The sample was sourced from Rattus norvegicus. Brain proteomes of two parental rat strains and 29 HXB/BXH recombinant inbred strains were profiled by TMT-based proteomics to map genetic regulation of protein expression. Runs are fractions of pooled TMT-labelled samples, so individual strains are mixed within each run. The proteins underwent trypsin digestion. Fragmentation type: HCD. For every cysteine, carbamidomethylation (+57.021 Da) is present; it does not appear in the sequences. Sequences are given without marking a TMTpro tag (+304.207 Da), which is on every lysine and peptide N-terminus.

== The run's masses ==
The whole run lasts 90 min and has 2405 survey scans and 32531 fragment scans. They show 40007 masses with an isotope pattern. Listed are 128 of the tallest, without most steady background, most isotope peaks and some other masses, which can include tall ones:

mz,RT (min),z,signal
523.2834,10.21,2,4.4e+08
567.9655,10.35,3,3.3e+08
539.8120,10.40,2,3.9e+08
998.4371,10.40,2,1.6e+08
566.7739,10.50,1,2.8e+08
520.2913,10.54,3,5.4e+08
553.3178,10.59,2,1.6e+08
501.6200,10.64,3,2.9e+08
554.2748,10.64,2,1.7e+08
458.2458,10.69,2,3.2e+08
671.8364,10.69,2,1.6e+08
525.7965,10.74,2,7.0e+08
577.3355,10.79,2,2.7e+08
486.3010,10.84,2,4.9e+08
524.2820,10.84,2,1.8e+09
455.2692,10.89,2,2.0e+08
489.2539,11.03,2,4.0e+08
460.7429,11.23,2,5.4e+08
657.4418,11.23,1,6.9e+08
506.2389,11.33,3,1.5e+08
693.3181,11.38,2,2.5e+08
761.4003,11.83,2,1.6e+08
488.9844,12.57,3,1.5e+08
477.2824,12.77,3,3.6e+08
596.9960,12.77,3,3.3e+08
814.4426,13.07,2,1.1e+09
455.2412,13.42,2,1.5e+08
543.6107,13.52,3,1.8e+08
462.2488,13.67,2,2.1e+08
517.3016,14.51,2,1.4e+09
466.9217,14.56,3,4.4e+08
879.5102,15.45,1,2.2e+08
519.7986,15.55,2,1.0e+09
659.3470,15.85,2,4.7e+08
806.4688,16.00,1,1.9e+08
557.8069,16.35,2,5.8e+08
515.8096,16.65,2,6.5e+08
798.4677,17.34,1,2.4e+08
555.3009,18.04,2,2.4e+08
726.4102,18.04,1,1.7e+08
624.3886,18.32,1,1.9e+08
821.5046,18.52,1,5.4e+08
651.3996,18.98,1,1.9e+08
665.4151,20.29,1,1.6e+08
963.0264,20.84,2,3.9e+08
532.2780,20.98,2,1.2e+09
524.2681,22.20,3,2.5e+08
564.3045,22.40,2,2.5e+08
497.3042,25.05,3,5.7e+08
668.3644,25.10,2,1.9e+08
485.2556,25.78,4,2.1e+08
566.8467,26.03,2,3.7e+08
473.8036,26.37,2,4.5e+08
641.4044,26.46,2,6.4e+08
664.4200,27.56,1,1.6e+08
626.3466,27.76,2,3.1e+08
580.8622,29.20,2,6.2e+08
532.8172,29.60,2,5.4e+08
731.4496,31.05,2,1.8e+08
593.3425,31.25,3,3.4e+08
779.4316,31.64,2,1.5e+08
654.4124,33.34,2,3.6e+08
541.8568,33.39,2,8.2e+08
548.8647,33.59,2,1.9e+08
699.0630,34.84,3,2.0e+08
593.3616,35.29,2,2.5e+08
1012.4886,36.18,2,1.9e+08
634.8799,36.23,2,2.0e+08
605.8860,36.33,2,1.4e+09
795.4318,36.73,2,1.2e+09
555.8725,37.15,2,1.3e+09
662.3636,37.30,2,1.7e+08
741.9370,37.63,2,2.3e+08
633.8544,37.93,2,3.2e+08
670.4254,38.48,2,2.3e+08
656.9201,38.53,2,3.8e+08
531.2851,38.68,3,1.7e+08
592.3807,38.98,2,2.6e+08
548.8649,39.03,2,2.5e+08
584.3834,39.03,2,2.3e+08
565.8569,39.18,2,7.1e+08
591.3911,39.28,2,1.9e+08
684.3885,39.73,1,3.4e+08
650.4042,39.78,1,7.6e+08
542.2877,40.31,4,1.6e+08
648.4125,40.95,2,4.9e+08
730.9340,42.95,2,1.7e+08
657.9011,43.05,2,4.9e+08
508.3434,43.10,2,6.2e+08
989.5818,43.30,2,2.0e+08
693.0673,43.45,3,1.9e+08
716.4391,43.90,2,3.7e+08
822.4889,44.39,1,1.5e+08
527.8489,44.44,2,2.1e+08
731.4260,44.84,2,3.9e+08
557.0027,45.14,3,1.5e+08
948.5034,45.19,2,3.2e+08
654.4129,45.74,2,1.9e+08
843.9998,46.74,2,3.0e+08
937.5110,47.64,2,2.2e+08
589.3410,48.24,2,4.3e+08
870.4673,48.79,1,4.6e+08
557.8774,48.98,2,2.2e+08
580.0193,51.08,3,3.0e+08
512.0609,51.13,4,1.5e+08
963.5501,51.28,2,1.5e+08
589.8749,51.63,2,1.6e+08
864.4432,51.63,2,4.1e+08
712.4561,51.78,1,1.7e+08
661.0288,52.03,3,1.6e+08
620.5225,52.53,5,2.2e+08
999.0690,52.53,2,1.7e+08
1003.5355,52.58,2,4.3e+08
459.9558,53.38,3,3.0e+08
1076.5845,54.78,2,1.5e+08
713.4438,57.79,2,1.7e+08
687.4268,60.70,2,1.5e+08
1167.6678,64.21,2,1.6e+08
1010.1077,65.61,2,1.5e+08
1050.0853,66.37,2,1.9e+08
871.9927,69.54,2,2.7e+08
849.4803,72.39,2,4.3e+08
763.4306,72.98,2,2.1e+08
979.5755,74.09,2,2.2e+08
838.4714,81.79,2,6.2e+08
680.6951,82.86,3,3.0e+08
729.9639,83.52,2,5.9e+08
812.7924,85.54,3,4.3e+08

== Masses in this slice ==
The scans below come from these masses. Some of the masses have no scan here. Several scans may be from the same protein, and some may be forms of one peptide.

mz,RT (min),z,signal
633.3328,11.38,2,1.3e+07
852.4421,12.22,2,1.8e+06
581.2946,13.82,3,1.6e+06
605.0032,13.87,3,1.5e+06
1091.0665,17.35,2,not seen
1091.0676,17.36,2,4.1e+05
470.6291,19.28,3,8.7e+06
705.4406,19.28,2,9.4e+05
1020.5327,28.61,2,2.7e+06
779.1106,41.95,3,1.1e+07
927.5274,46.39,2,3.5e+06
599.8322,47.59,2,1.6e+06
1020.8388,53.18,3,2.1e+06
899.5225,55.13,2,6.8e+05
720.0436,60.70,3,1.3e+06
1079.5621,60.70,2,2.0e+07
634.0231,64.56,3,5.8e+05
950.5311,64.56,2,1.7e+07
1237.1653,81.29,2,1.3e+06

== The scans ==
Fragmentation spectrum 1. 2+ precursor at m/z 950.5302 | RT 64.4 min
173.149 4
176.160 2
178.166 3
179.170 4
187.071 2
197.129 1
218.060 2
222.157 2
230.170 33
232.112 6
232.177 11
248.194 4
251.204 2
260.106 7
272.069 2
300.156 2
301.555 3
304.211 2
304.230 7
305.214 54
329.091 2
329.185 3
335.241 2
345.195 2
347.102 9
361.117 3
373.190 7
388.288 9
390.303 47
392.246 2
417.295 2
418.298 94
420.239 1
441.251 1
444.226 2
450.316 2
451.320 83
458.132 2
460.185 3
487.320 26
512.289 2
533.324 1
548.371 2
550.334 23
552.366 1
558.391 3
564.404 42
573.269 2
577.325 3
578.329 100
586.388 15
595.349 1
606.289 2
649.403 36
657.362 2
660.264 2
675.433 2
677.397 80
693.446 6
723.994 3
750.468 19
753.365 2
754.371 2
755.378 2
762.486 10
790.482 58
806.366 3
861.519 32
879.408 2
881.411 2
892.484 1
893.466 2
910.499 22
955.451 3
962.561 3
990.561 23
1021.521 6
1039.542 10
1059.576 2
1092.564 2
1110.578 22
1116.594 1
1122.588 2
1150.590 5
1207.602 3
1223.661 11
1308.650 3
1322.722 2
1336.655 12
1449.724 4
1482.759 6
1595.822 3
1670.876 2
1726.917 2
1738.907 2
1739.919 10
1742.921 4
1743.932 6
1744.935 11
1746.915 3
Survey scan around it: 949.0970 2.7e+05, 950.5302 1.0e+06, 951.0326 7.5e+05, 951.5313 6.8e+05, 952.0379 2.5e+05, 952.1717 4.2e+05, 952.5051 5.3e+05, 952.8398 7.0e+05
Best hit: LCVIAECGELK, 0.99
Peaks accounted for:
187.071  internal GE
218.060  internal CG
232.112  internal CV-28
260.106  internal CV
300.156  internal GEL
305.214  tag ion
329.091  internal ECG-18
347.102  internal ECG
361.117  internal AEC
373.190  internal CVI
390.303  a1
418.298  b1
444.226  internal CVIA
451.320  y1
460.185  internal CGEL
550.334  a2
564.404  y2
578.329  b2
649.403  a3
675.433  y3-18
677.397  b3
693.446  y3
750.468  y4
762.486  a4
790.482  b4
861.519  b5
892.484  y5-18
893.466  y5-17
910.499  y5
962.561  a6
990.561  b6
1021.521  y6-18
1039.542  y6
1092.564  y7-18
1110.578  y7
1150.590  b7
1207.602  b8
1223.661  y8
1322.722  y9
1336.655  b9
1482.759  y10

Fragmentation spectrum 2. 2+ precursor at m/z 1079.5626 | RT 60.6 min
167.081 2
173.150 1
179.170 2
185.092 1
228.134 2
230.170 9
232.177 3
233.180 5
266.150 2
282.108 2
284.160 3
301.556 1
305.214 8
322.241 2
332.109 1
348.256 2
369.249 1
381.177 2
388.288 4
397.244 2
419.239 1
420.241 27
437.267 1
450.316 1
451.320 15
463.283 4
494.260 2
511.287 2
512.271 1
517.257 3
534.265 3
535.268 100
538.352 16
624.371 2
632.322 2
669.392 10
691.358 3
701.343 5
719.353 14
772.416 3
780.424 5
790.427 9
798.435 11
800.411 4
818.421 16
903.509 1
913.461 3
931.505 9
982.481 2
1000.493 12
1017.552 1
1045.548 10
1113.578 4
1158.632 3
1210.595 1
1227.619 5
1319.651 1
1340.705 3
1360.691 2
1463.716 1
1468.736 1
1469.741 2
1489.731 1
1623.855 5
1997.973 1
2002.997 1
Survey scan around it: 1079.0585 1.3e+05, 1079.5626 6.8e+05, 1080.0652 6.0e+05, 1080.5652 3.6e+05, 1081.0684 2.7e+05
Best hit: DDPSVINISDEMSK, 0.99
Peaks accounted for:
167.081  internal PS-18
185.092  internal PS
228.134  internal IN
266.150  internal PSV-18
284.160  internal PSV
305.214  tag ion
332.109  internal SDE
397.244  internal PSVI
420.241  b1
451.320  y1
511.287  internal PSVIN
517.257  b2-18
535.268  b2
538.352  y2
624.371  internal PSVINI
632.322  b3
669.392  y3
691.358  a4
701.343  b4-18
719.353  b4
780.424  y4-18
790.427  a5
798.435  y4
800.411  b5-18
818.421  b5
903.509  a6
913.461  y5
931.505  b6
982.481  y6-18
1000.493  y6
1017.552  a7
1045.548  b7
1113.578  y7
1158.632  b8
1210.595  y8-17
1227.619  y8
1340.705  y9
1360.691  b10
1489.731  b11
1623.855  y12

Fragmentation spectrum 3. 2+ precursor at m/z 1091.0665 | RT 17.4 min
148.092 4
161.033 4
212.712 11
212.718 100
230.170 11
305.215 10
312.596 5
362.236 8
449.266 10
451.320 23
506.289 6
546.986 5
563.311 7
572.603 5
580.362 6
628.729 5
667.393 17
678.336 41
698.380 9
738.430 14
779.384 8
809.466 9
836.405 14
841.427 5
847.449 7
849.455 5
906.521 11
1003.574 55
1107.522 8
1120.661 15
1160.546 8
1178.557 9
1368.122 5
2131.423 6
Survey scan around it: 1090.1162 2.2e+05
Best hit: GSGGDTGPSSAPPAASEK, 0.99
Peaks accounted for:
305.215  tag ion
362.236  b1
449.266  b2
451.320  y1
506.289  b3
563.311  b4
580.362  y2
667.393  y3
678.336  b5
738.430  y4
779.384  b6
809.466  y5
836.405  b7
906.521  y6
1003.574  y7
1107.522  b10
1160.546  b11-18
1178.557  b11

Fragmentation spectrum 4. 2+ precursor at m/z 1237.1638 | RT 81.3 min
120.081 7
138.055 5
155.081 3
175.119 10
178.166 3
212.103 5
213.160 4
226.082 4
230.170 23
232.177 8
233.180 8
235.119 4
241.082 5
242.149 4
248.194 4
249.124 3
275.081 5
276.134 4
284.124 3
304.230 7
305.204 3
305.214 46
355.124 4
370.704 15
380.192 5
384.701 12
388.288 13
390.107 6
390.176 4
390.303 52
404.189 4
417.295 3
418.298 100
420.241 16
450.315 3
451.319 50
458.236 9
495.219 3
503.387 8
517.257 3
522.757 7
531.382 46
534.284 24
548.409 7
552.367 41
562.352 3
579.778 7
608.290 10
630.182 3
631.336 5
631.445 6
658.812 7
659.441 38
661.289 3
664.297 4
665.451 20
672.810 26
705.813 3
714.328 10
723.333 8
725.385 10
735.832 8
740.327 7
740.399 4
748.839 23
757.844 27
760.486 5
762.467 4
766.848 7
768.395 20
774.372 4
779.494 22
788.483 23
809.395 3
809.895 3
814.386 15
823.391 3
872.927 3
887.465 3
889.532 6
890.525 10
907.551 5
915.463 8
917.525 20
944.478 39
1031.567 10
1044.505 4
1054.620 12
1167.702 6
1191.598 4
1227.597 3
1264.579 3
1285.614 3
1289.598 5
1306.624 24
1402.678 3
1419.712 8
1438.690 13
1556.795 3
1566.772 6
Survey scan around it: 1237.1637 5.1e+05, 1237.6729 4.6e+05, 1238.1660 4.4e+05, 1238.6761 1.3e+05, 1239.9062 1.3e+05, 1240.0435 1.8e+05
Best hit: LLQEENCDIFQNLTK, 0.99
Peaks accounted for:
120.081  Imm-F
242.149  internal LQ
275.081  internal NC
276.134  internal FQ
305.214  tag ion
390.107  internal NCD
390.176  internal FQN
390.303  a1
418.298  b1
451.319  y1
503.387  a2
531.382  b2
552.367  y2
631.445  a3
659.441  b3
665.451  y3
760.486  a4
762.467  y4-17
779.494  y4
788.483  b4
889.532  a5
890.525  y5-17
907.551  y5
917.525  b5
1031.567  b6
1054.620  y6
1167.702  y7
1191.598  b7
1289.598  b8-17
1306.624  b8
1402.678  b9-17
1419.712  b9
1556.795  y10
1566.772  b10

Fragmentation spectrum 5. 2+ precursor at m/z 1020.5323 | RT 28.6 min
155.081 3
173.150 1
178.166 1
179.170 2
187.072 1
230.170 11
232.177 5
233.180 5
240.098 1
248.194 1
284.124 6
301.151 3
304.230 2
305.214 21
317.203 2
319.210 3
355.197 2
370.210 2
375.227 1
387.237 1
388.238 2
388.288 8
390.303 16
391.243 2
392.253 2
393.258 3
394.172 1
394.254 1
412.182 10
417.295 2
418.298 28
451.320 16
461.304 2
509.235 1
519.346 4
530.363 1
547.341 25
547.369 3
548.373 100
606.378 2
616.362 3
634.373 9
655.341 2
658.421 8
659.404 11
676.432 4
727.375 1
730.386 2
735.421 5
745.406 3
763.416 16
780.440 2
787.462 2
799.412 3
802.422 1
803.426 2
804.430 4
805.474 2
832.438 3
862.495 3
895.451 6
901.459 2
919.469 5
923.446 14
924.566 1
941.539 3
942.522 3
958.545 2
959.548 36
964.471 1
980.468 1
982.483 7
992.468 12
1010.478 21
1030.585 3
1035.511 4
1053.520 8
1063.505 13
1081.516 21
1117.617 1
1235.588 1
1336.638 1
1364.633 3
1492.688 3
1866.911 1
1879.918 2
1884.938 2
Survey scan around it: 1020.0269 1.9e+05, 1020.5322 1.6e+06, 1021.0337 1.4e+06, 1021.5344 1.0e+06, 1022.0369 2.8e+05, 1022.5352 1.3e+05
Best hit: LESECSAPGEQPK, 0.99
Peaks accounted for:
155.081  internal PG
187.072  internal GE
284.124  internal PGE
305.214  tag ion
390.303  a1
412.182  internal PGEQ
418.298  b1
451.320  y1
509.235  internal PGEQP
519.346  a2
530.363  y2-18
547.341  b2
548.373  y2
606.378  a3
616.362  b3-18
634.373  b3
658.421  y3-18
659.404  y3-17
676.432  y3
735.421  a4
745.406  b4-18
763.416  b4
787.462  y4-18
805.474  y4
862.495  y5
895.451  a5
923.446  b5
941.539  y6-18
942.522  y6-17
959.548  y6
982.483  a6
992.468  b6-18
1010.478  b6
1030.585  y7
1053.520  a7
1063.505  b7-18
1081.516  b7
1117.617  y8
1235.588  b9
1336.638  a10
1364.633  b10
1492.688  b11

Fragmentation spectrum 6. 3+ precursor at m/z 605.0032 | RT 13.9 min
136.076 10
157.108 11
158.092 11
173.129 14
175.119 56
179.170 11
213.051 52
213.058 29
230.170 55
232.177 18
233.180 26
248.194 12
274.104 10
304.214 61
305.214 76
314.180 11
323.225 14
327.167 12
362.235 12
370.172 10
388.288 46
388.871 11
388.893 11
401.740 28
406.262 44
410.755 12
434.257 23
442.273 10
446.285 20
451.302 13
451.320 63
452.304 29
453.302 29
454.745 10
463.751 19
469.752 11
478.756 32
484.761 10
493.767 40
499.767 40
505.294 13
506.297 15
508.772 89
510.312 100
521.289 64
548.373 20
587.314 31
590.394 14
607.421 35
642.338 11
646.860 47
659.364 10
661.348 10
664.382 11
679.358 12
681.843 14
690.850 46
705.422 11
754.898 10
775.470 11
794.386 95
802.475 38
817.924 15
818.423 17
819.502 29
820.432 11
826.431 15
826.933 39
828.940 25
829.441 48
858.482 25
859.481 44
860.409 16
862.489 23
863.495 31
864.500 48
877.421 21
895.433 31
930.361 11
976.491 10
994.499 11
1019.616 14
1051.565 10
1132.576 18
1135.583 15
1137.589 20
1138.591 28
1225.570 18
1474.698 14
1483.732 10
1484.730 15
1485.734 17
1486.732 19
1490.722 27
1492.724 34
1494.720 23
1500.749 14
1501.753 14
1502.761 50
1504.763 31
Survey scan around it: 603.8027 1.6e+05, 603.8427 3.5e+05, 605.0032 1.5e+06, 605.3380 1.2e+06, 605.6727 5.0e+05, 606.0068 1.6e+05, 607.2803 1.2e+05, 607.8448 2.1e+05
Best hit: TDTGDTVPDRK, 0.99
Peaks accounted for:
274.104  internal DTG
304.214  y2^2
305.214  tag ion
401.740  y4-17^2
406.262  b1
451.320  y1
510.312  y6^2
521.289  b2
590.394  y2-17
607.421  y2
646.860  y9^2
661.348  b4-18
679.358  b4
681.843  b10^2
705.422  y3-17
794.386  b5
802.475  y4-17
819.502  y4
877.421  b6-18
895.433  b6
976.491  b7-18
994.499  b7
1019.616  y6

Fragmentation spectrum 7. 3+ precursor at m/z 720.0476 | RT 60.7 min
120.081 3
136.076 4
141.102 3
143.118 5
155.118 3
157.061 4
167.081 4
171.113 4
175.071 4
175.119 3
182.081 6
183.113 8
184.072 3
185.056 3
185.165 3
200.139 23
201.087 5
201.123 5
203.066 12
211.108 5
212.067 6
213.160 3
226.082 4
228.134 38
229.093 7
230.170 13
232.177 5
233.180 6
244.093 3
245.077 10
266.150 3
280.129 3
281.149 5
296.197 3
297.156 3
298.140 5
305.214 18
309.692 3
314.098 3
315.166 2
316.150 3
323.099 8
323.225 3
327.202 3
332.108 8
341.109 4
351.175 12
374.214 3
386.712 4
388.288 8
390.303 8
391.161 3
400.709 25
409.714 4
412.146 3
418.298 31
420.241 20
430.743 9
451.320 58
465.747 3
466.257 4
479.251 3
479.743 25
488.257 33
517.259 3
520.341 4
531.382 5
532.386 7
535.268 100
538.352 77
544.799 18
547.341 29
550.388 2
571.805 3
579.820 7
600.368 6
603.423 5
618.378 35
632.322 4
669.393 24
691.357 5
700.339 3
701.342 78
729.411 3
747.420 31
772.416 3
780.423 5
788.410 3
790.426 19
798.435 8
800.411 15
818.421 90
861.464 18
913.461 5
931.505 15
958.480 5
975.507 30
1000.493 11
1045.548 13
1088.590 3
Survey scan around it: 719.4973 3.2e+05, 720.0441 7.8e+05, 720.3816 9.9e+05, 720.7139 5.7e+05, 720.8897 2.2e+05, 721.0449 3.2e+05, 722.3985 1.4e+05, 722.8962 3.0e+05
Same neutral mass as scan 2, in a different charge state and at about the same time. Recurring here: that scan's b6, b7, y1, y2, y3, y4, y5 and y6.
Best hit: DDPSVINISDEMSK, 0.99
Peaks accounted for:
175.071  internal SD-28
183.113  internal IS-18
185.056  internal SD-18
185.165  internal VI-28
200.139  internal IN-28
201.123  internal IS
203.066  internal SD
213.160  internal VI
228.134  internal IN
245.077  internal DE
297.156  internal NIS-18
298.140  internal ISD-18
305.214  tag ion
314.098  internal SDE-18
315.166  internal NIS
316.150  internal ISD
327.202  internal VIN
332.108  internal SDE
420.241  b1
451.320  y1
517.259  b2-18
520.341  y2-18
535.268  b2
538.352  y2
632.322  b3
669.393  y3
701.342  b4-18
780.423  y4-18
790.426  a5
798.435  y4
800.411  b5-18
818.421  b5
913.461  y5
931.505  b6
1000.493  y6
1045.548  b7

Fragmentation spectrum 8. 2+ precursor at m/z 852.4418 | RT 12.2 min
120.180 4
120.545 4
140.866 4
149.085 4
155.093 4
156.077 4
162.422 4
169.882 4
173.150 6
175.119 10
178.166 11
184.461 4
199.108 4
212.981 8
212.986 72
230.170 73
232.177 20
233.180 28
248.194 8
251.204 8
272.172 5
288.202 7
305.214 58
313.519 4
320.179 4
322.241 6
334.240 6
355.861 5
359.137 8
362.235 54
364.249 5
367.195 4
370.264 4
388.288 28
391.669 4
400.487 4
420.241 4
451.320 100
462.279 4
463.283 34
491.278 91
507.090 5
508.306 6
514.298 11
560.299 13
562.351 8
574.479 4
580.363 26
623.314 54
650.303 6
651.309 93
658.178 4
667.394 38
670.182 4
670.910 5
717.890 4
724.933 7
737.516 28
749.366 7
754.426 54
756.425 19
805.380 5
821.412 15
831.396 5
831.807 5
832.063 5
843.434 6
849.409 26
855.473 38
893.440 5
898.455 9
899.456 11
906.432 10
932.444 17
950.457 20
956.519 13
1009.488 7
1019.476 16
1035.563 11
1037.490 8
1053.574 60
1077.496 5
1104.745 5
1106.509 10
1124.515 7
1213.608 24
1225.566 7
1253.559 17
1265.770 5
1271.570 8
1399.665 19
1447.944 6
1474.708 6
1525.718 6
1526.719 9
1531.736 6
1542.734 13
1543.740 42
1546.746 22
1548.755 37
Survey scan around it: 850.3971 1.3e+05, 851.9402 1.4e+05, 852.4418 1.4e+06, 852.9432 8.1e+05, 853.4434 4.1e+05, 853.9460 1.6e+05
Best hit: GECPTTSSEK, 0.99
Peaks accounted for:
199.108  internal PT
305.214  tag ion
334.240  a1
359.137  internal CPT
362.235  b1
451.320  y1
463.283  a2
491.278  b2
562.351  y2-18
580.363  y2
623.314  a3
651.309  b3
667.394  y3
754.426  y4
821.412  a5
831.396  b5-18
843.434  precursor-18^2
849.409  b5
855.473  y5
932.444  b6-18
950.457  b6
956.519  y6
1009.488  a7
1019.476  b7-18
1035.563  y7-18
1037.490  b7
1053.574  y7
1106.509  b8-18
1124.515  b8
1213.608  y8
1225.566  a9
1253.559  b9

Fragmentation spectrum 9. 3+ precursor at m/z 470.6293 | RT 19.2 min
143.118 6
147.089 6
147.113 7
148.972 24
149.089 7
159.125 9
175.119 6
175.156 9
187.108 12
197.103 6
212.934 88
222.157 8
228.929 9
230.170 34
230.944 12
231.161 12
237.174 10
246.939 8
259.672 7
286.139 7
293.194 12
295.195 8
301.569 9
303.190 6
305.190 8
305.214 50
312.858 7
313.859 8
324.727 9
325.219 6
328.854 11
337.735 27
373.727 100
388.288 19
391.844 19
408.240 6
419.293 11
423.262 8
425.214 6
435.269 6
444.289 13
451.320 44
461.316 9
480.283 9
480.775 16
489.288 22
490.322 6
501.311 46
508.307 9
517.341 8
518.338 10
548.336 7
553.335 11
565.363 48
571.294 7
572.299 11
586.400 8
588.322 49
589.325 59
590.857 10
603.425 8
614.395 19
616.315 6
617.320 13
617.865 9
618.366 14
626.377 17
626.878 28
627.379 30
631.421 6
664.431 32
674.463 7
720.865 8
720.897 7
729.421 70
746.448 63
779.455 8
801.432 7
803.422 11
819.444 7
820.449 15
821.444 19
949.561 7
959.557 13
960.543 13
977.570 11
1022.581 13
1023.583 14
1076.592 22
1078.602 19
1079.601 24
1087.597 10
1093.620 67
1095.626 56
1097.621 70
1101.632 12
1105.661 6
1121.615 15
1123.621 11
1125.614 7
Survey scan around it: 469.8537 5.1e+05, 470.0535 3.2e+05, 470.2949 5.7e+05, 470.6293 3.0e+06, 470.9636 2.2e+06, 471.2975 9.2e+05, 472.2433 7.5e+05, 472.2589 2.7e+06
Best hit: RGLDVNK, 0.99
Peaks accounted for:
231.161  b1^2
259.672  b2^2
286.139  internal GLD
305.214  tag ion
373.727  b4^2
423.262  b5^2
451.320  y1
461.316  b1
480.283  b6^2
501.311  b2-17
518.338  b2
548.336  y2-17
565.363  y2
603.425  a3
614.395  b3-17
631.421  b3
664.431  y3
729.421  b4-17
746.448  b4
779.455  y4
949.561  y6
959.557  b6

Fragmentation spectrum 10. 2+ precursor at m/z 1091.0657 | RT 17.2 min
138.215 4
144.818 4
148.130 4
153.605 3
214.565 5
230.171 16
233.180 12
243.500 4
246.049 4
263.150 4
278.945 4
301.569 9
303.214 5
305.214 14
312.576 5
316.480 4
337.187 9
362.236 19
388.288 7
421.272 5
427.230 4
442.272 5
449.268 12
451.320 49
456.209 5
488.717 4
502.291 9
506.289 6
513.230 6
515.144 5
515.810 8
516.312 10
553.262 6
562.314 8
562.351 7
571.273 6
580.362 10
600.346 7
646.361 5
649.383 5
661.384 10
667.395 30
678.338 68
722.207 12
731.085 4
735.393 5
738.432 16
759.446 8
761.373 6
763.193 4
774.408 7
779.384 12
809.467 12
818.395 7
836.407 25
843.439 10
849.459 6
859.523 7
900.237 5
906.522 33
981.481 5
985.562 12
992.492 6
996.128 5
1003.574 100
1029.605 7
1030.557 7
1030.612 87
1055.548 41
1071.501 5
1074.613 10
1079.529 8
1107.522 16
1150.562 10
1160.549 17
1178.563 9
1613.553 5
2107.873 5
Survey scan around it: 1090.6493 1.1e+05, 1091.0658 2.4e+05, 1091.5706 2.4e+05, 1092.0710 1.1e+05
Same precursor as scan 3 and at about the same time. Recurring here: scan 3's b11, y1, y2, y3, y4, y5, y6 and y7.
Best hit: GSGGDTGPSSAPPAASEK, 0.99
Peaks accounted for:
305.214  tag ion
337.187  internal APPA
362.236  b1
421.272  a2
449.268  b2
451.320  y1
456.209  internal PAASE
506.289  b3
553.262  internal PPAASE
562.351  y2-18
580.362  y2
649.383  y3-18
667.395  y3
678.338  b5
738.432  y4
761.373  b6-18
779.384  b6
809.467  y5
818.395  b7-18
836.407  b7
906.522  y6
985.562  y7-18
1003.574  y7
1074.613  y8
1079.529  a10
1107.522  b10
1150.562  a11
1160.549  b11-18
1178.563  b11

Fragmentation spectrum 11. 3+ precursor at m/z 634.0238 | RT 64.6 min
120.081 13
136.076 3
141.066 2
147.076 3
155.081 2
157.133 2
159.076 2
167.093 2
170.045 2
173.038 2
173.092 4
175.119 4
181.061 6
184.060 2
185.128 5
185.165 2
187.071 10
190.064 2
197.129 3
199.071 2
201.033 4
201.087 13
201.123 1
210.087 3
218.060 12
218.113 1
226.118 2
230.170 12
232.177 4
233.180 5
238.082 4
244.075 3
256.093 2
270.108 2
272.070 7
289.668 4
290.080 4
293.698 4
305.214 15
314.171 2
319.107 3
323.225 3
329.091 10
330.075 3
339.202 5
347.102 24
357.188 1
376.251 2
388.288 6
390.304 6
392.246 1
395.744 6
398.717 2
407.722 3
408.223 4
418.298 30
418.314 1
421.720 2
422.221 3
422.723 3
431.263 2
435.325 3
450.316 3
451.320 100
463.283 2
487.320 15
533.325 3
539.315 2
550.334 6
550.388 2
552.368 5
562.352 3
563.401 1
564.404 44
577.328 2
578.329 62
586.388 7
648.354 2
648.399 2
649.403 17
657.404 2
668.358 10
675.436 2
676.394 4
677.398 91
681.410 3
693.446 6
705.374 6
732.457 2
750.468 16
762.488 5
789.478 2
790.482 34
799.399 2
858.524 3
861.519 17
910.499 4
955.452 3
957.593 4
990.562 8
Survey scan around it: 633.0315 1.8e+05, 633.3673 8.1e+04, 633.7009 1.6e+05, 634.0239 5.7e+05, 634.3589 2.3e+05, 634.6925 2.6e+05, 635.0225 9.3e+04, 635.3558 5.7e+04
The same neutral mass as scan 1, at another charge and at about the same time. Recurring here: scan 1's b4, b5, b6, y1, y2, y3, y4 and y5.
Best hit: LCVIAECGELK, 0.99
Peaks accounted for:
157.133  internal IA-28
159.076  internal GE-28
173.092  internal AE-28
185.128  internal IA
187.071  internal GE
190.064  internal CG-28
201.087  internal AE
218.060  internal CG
272.070  internal EC-18
290.080  internal EC
305.214  tag ion
314.171  internal IAE
329.091  internal ECG-18
347.102  internal ECG
390.304  a1
418.298  b1
451.320  y1
550.334  a2
564.404  y2
578.329  b2
649.403  a3
675.436  y3-18
677.398  b3
693.446  y3
732.457  y4-18
750.468  y4
762.488  a4
790.482  b4
861.519  b5
910.499  y5
990.562  b6

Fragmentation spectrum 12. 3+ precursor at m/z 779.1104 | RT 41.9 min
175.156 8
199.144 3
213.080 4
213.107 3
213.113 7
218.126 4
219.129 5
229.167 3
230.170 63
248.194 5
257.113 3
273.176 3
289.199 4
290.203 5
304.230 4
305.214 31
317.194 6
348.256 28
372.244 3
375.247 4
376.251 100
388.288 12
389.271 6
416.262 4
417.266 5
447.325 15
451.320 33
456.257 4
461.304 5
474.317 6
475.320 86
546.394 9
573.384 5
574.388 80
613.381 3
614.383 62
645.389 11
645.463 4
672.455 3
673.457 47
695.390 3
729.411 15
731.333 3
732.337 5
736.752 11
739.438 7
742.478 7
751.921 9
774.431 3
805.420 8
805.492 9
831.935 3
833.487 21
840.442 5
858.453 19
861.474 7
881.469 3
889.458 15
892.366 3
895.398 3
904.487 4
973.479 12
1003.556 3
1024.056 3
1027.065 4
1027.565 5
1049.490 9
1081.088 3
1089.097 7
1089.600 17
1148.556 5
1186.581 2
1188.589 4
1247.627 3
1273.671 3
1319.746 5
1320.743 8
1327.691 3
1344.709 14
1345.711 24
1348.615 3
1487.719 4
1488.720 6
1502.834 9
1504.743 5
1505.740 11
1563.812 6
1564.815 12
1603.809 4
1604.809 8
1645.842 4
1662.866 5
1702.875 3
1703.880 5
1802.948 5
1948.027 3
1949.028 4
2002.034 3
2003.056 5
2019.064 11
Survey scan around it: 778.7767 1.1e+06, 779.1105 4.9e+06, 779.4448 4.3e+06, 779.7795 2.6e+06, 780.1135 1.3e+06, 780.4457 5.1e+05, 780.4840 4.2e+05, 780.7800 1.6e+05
Best hit: AVVVCPKDEDYK, 0.99
Peaks accounted for:
199.144  internal VV
305.214  tag ion
348.256  a1
376.251  b1
447.325  a2
451.320  y1
475.320  b2
546.394  a3
574.388  b3
614.383  y2
645.389  internal PKD
645.463  a4
673.457  b4
729.411  y3
739.438  b8^2
751.921  y7^2
774.431  internal PKDE
805.420  internal CPKD
805.492  a5
831.935  y8^2
833.487  b5
840.442  y4-18
858.453  y4
861.474  b10^2
881.469  y9^2
889.458  internal PKDED
973.479  y5
1502.834  y7
1645.842  y8-17
1662.866  y8

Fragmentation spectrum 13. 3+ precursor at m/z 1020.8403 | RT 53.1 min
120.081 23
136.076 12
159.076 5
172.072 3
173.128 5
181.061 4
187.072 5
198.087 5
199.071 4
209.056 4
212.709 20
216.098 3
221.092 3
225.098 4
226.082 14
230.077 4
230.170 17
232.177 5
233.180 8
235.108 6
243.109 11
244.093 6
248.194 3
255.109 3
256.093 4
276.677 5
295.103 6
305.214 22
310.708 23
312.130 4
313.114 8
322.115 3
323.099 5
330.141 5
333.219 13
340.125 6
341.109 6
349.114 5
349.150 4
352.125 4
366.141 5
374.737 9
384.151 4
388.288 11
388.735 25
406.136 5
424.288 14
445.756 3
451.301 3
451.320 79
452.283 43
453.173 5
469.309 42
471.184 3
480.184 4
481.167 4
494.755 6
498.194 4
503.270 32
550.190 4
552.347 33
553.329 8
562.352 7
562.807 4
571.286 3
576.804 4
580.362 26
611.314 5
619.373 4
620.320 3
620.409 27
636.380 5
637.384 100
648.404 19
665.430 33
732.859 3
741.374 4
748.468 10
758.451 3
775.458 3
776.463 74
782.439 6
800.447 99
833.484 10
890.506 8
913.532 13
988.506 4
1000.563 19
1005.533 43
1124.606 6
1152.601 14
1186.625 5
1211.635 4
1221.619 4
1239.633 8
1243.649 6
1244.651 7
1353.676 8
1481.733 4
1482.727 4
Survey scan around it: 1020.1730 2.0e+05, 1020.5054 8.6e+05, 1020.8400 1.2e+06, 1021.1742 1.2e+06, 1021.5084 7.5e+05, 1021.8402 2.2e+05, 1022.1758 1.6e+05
Best hit: FM[Oxidation]IQGGDFSNQNGTGGESIYGEK, 0.90
Peaks accounted for:
120.081  Imm-F
136.076  Imm-Y
198.087  internal GTG-18
216.098  internal GTG
226.082  internal GGE-18
230.077  internal GGD
243.109  internal QGG
244.093  internal GGE
305.214  tag ion
312.130  internal SNQ-18
330.141  internal SNQ
349.150  internal FSN
424.288  a1
451.320  y1
452.283  b1
562.352  y2-18
580.362  y2
619.373  y3-18
637.384  y3
648.404  b3-64
776.463  b4-64
782.439  y4-18
800.447  y4
833.484  b5-64
890.506  b6-64
913.532  y5
1000.563  y6
1005.533  b7-64
1152.601  b8-64
1186.625  y8
1239.633  b9-64
1243.649  y9
1244.651  y9 iso1
1353.676  b10-64
1481.733  b11-64
1482.727  b11-64 iso1

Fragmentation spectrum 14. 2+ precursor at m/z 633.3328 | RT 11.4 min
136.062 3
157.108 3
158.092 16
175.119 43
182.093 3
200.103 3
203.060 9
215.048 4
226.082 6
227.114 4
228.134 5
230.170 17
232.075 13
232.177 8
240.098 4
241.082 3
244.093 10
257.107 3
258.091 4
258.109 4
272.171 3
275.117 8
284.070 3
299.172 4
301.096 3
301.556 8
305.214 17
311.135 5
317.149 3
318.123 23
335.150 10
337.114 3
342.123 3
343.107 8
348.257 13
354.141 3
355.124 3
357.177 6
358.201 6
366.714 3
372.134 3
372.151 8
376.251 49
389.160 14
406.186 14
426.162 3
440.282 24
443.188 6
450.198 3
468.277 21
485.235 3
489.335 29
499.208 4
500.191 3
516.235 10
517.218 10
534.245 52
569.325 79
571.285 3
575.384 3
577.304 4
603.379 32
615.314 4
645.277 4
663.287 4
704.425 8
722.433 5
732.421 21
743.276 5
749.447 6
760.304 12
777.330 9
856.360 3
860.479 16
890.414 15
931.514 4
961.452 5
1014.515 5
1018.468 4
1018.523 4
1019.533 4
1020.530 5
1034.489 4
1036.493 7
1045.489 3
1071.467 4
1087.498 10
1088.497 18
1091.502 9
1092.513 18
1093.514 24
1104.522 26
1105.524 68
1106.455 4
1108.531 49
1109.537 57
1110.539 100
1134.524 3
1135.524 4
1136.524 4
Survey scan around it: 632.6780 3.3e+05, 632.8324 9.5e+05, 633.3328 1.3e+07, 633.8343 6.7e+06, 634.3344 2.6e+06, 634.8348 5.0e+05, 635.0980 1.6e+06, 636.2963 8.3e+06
Best hit: ALNEQACR, 0.99
Peaks accounted for:
157.108  y1-18
158.092  y1-17
175.119  y1
305.214  tag ion
318.123  y2-17
335.150  y2
348.257  a1
354.141  internal NEQ-18
357.177  internal LNE
372.151  internal NEQ
376.251  b1
389.160  y3-17
406.186  y3
443.188  internal NEQA
485.235  internal LNEQ
489.335  b2
516.235  y4-18
517.218  y4-17
534.245  y4
575.384  a3
603.379  b3
645.277  y5-18
663.287  y5
704.425  a4
732.421  b4
760.304  y6-17
777.330  y6
860.479  b5
890.414  y7
931.514  b6

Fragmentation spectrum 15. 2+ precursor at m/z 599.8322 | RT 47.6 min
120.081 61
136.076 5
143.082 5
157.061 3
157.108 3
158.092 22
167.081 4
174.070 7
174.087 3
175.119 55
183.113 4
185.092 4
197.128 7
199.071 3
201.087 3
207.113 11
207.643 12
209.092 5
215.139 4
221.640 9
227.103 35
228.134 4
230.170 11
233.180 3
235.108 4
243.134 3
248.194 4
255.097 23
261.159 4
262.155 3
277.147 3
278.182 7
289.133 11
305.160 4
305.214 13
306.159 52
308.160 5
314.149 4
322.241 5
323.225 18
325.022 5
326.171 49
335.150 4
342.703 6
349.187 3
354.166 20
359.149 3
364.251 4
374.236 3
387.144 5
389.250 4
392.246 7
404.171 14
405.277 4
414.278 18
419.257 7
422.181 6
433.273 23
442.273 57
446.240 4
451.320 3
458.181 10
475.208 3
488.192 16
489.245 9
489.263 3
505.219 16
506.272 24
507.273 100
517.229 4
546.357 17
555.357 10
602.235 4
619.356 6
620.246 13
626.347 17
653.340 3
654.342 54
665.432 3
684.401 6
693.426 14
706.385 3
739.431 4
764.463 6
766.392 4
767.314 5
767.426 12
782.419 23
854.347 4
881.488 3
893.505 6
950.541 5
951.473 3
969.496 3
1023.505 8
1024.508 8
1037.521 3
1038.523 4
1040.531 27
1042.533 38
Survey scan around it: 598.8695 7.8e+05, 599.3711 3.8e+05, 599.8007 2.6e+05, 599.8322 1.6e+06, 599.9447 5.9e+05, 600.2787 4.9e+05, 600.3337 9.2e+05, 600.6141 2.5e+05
Best hit: QLFAEMR, 0.65; something else, 0.35
Peaks accounted for:
120.081  Imm-F
157.108  y1-18
158.092  y1-17
175.119  y1
289.133  y2-17
305.214  tag ion
306.159  y2
405.277  a1
433.273  b1
546.357  b2
665.432  a3
693.426  b3
764.463  b4
766.392  y6
893.505  b5

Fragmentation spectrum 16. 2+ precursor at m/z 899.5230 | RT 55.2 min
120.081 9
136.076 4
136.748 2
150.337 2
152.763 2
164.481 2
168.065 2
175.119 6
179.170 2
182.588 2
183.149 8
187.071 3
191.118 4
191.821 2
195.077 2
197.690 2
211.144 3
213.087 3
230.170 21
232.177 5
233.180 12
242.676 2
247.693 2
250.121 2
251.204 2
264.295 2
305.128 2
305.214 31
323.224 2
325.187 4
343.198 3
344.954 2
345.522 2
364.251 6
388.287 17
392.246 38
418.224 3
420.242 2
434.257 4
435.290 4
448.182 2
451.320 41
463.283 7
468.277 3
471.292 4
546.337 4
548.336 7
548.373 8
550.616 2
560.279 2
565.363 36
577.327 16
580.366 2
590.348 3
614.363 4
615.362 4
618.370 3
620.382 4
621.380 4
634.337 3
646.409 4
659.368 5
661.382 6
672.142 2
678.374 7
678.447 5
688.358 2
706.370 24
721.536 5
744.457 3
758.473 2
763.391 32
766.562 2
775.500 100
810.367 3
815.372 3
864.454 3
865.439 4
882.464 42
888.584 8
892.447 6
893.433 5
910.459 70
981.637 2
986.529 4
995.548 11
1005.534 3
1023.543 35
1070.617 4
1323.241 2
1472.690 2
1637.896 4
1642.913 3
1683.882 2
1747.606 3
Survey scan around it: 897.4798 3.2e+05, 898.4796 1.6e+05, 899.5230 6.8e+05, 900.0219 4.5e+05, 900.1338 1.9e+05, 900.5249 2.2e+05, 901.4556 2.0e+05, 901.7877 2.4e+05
Best hit: SANEGFIPINK, 0.99
Peaks accounted for:
120.081  Imm-F
183.149  internal IP-28
187.071  internal EG
211.144  internal IP
305.214  tag ion
325.187  internal PIN
364.251  a1
392.246  b1
435.290  a2
448.182  internal NEGF
451.320  y1
463.283  b2
548.336  y2-17
565.363  y2
577.327  b3
678.374  a4
678.447  y3
688.358  b4-18
706.370  b4
758.473  y4-17
763.391  b5
775.500  y4
882.464  a6
888.584  y5
892.447  b6-18
893.433  b6-17
910.459  b6
995.548  a7
1005.534  b7-18
1023.543  b7

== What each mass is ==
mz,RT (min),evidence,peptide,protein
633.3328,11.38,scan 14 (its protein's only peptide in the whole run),ALNEQACR,C2cd2l (rests on one peptide)
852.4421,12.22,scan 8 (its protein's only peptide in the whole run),GECPTTSSEK,Ogfrl1 (rests on one peptide)
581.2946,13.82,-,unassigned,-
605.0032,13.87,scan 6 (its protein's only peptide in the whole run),TDTGDTVPDRK,Cacna1i (rests on one peptide)
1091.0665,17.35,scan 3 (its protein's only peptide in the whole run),GSGGDTGPSSAPPAASEK,Panx2 (rests on one peptide)
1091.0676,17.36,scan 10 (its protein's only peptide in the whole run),GSGGDTGPSSAPPAASEK,Panx2 (rests on one peptide)
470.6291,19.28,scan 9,RGLDVNK,Coro1c
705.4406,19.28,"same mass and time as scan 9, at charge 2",RGLDVNK,Coro1c
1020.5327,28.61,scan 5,LESECSAPGEQPK,Slc4a10 (or a close relative)
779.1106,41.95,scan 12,AVVVCPKDEDYK,Hnrnpu
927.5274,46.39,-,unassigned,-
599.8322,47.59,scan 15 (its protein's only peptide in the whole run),QLFAEMR (uncertain),"a variant or close relative of Dtnb, if the peptide is right (rests on one peptide)"
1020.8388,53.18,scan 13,FM[Oxidation]IQGGDFSNQNGTGGESIYGEK,Ppid
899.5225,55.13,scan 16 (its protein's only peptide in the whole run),SANEGFIPINK,Hgsnat (rests on one peptide)
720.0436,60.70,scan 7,DDPSVINISDEMSK,Slc4a10
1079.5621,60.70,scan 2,DDPSVINISDEMSK,Slc4a10
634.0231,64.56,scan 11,LCVIAECGELK,Ppid
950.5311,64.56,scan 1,LCVIAECGELK,Ppid
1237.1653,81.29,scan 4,LLQEENCDIFQNLTK,Pde4d

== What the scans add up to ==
- Scans 1, 11 and 13: 2 peptides of Peptidyl-prolyl cis-trans isomerase D (Ppid, Q6DGG0). These scans cover residues 80-102 and 175-185 of its 370 residues.
- Scans 2, 5 and 7: 2 peptides of Sodium-driven chloride bicarbonate exchanger (Slc4a10, Q80ZA5). These scans cover residues 889-901 and 1076-1089 of its 1117 residues. 1 of the peptides could also come from a close relative.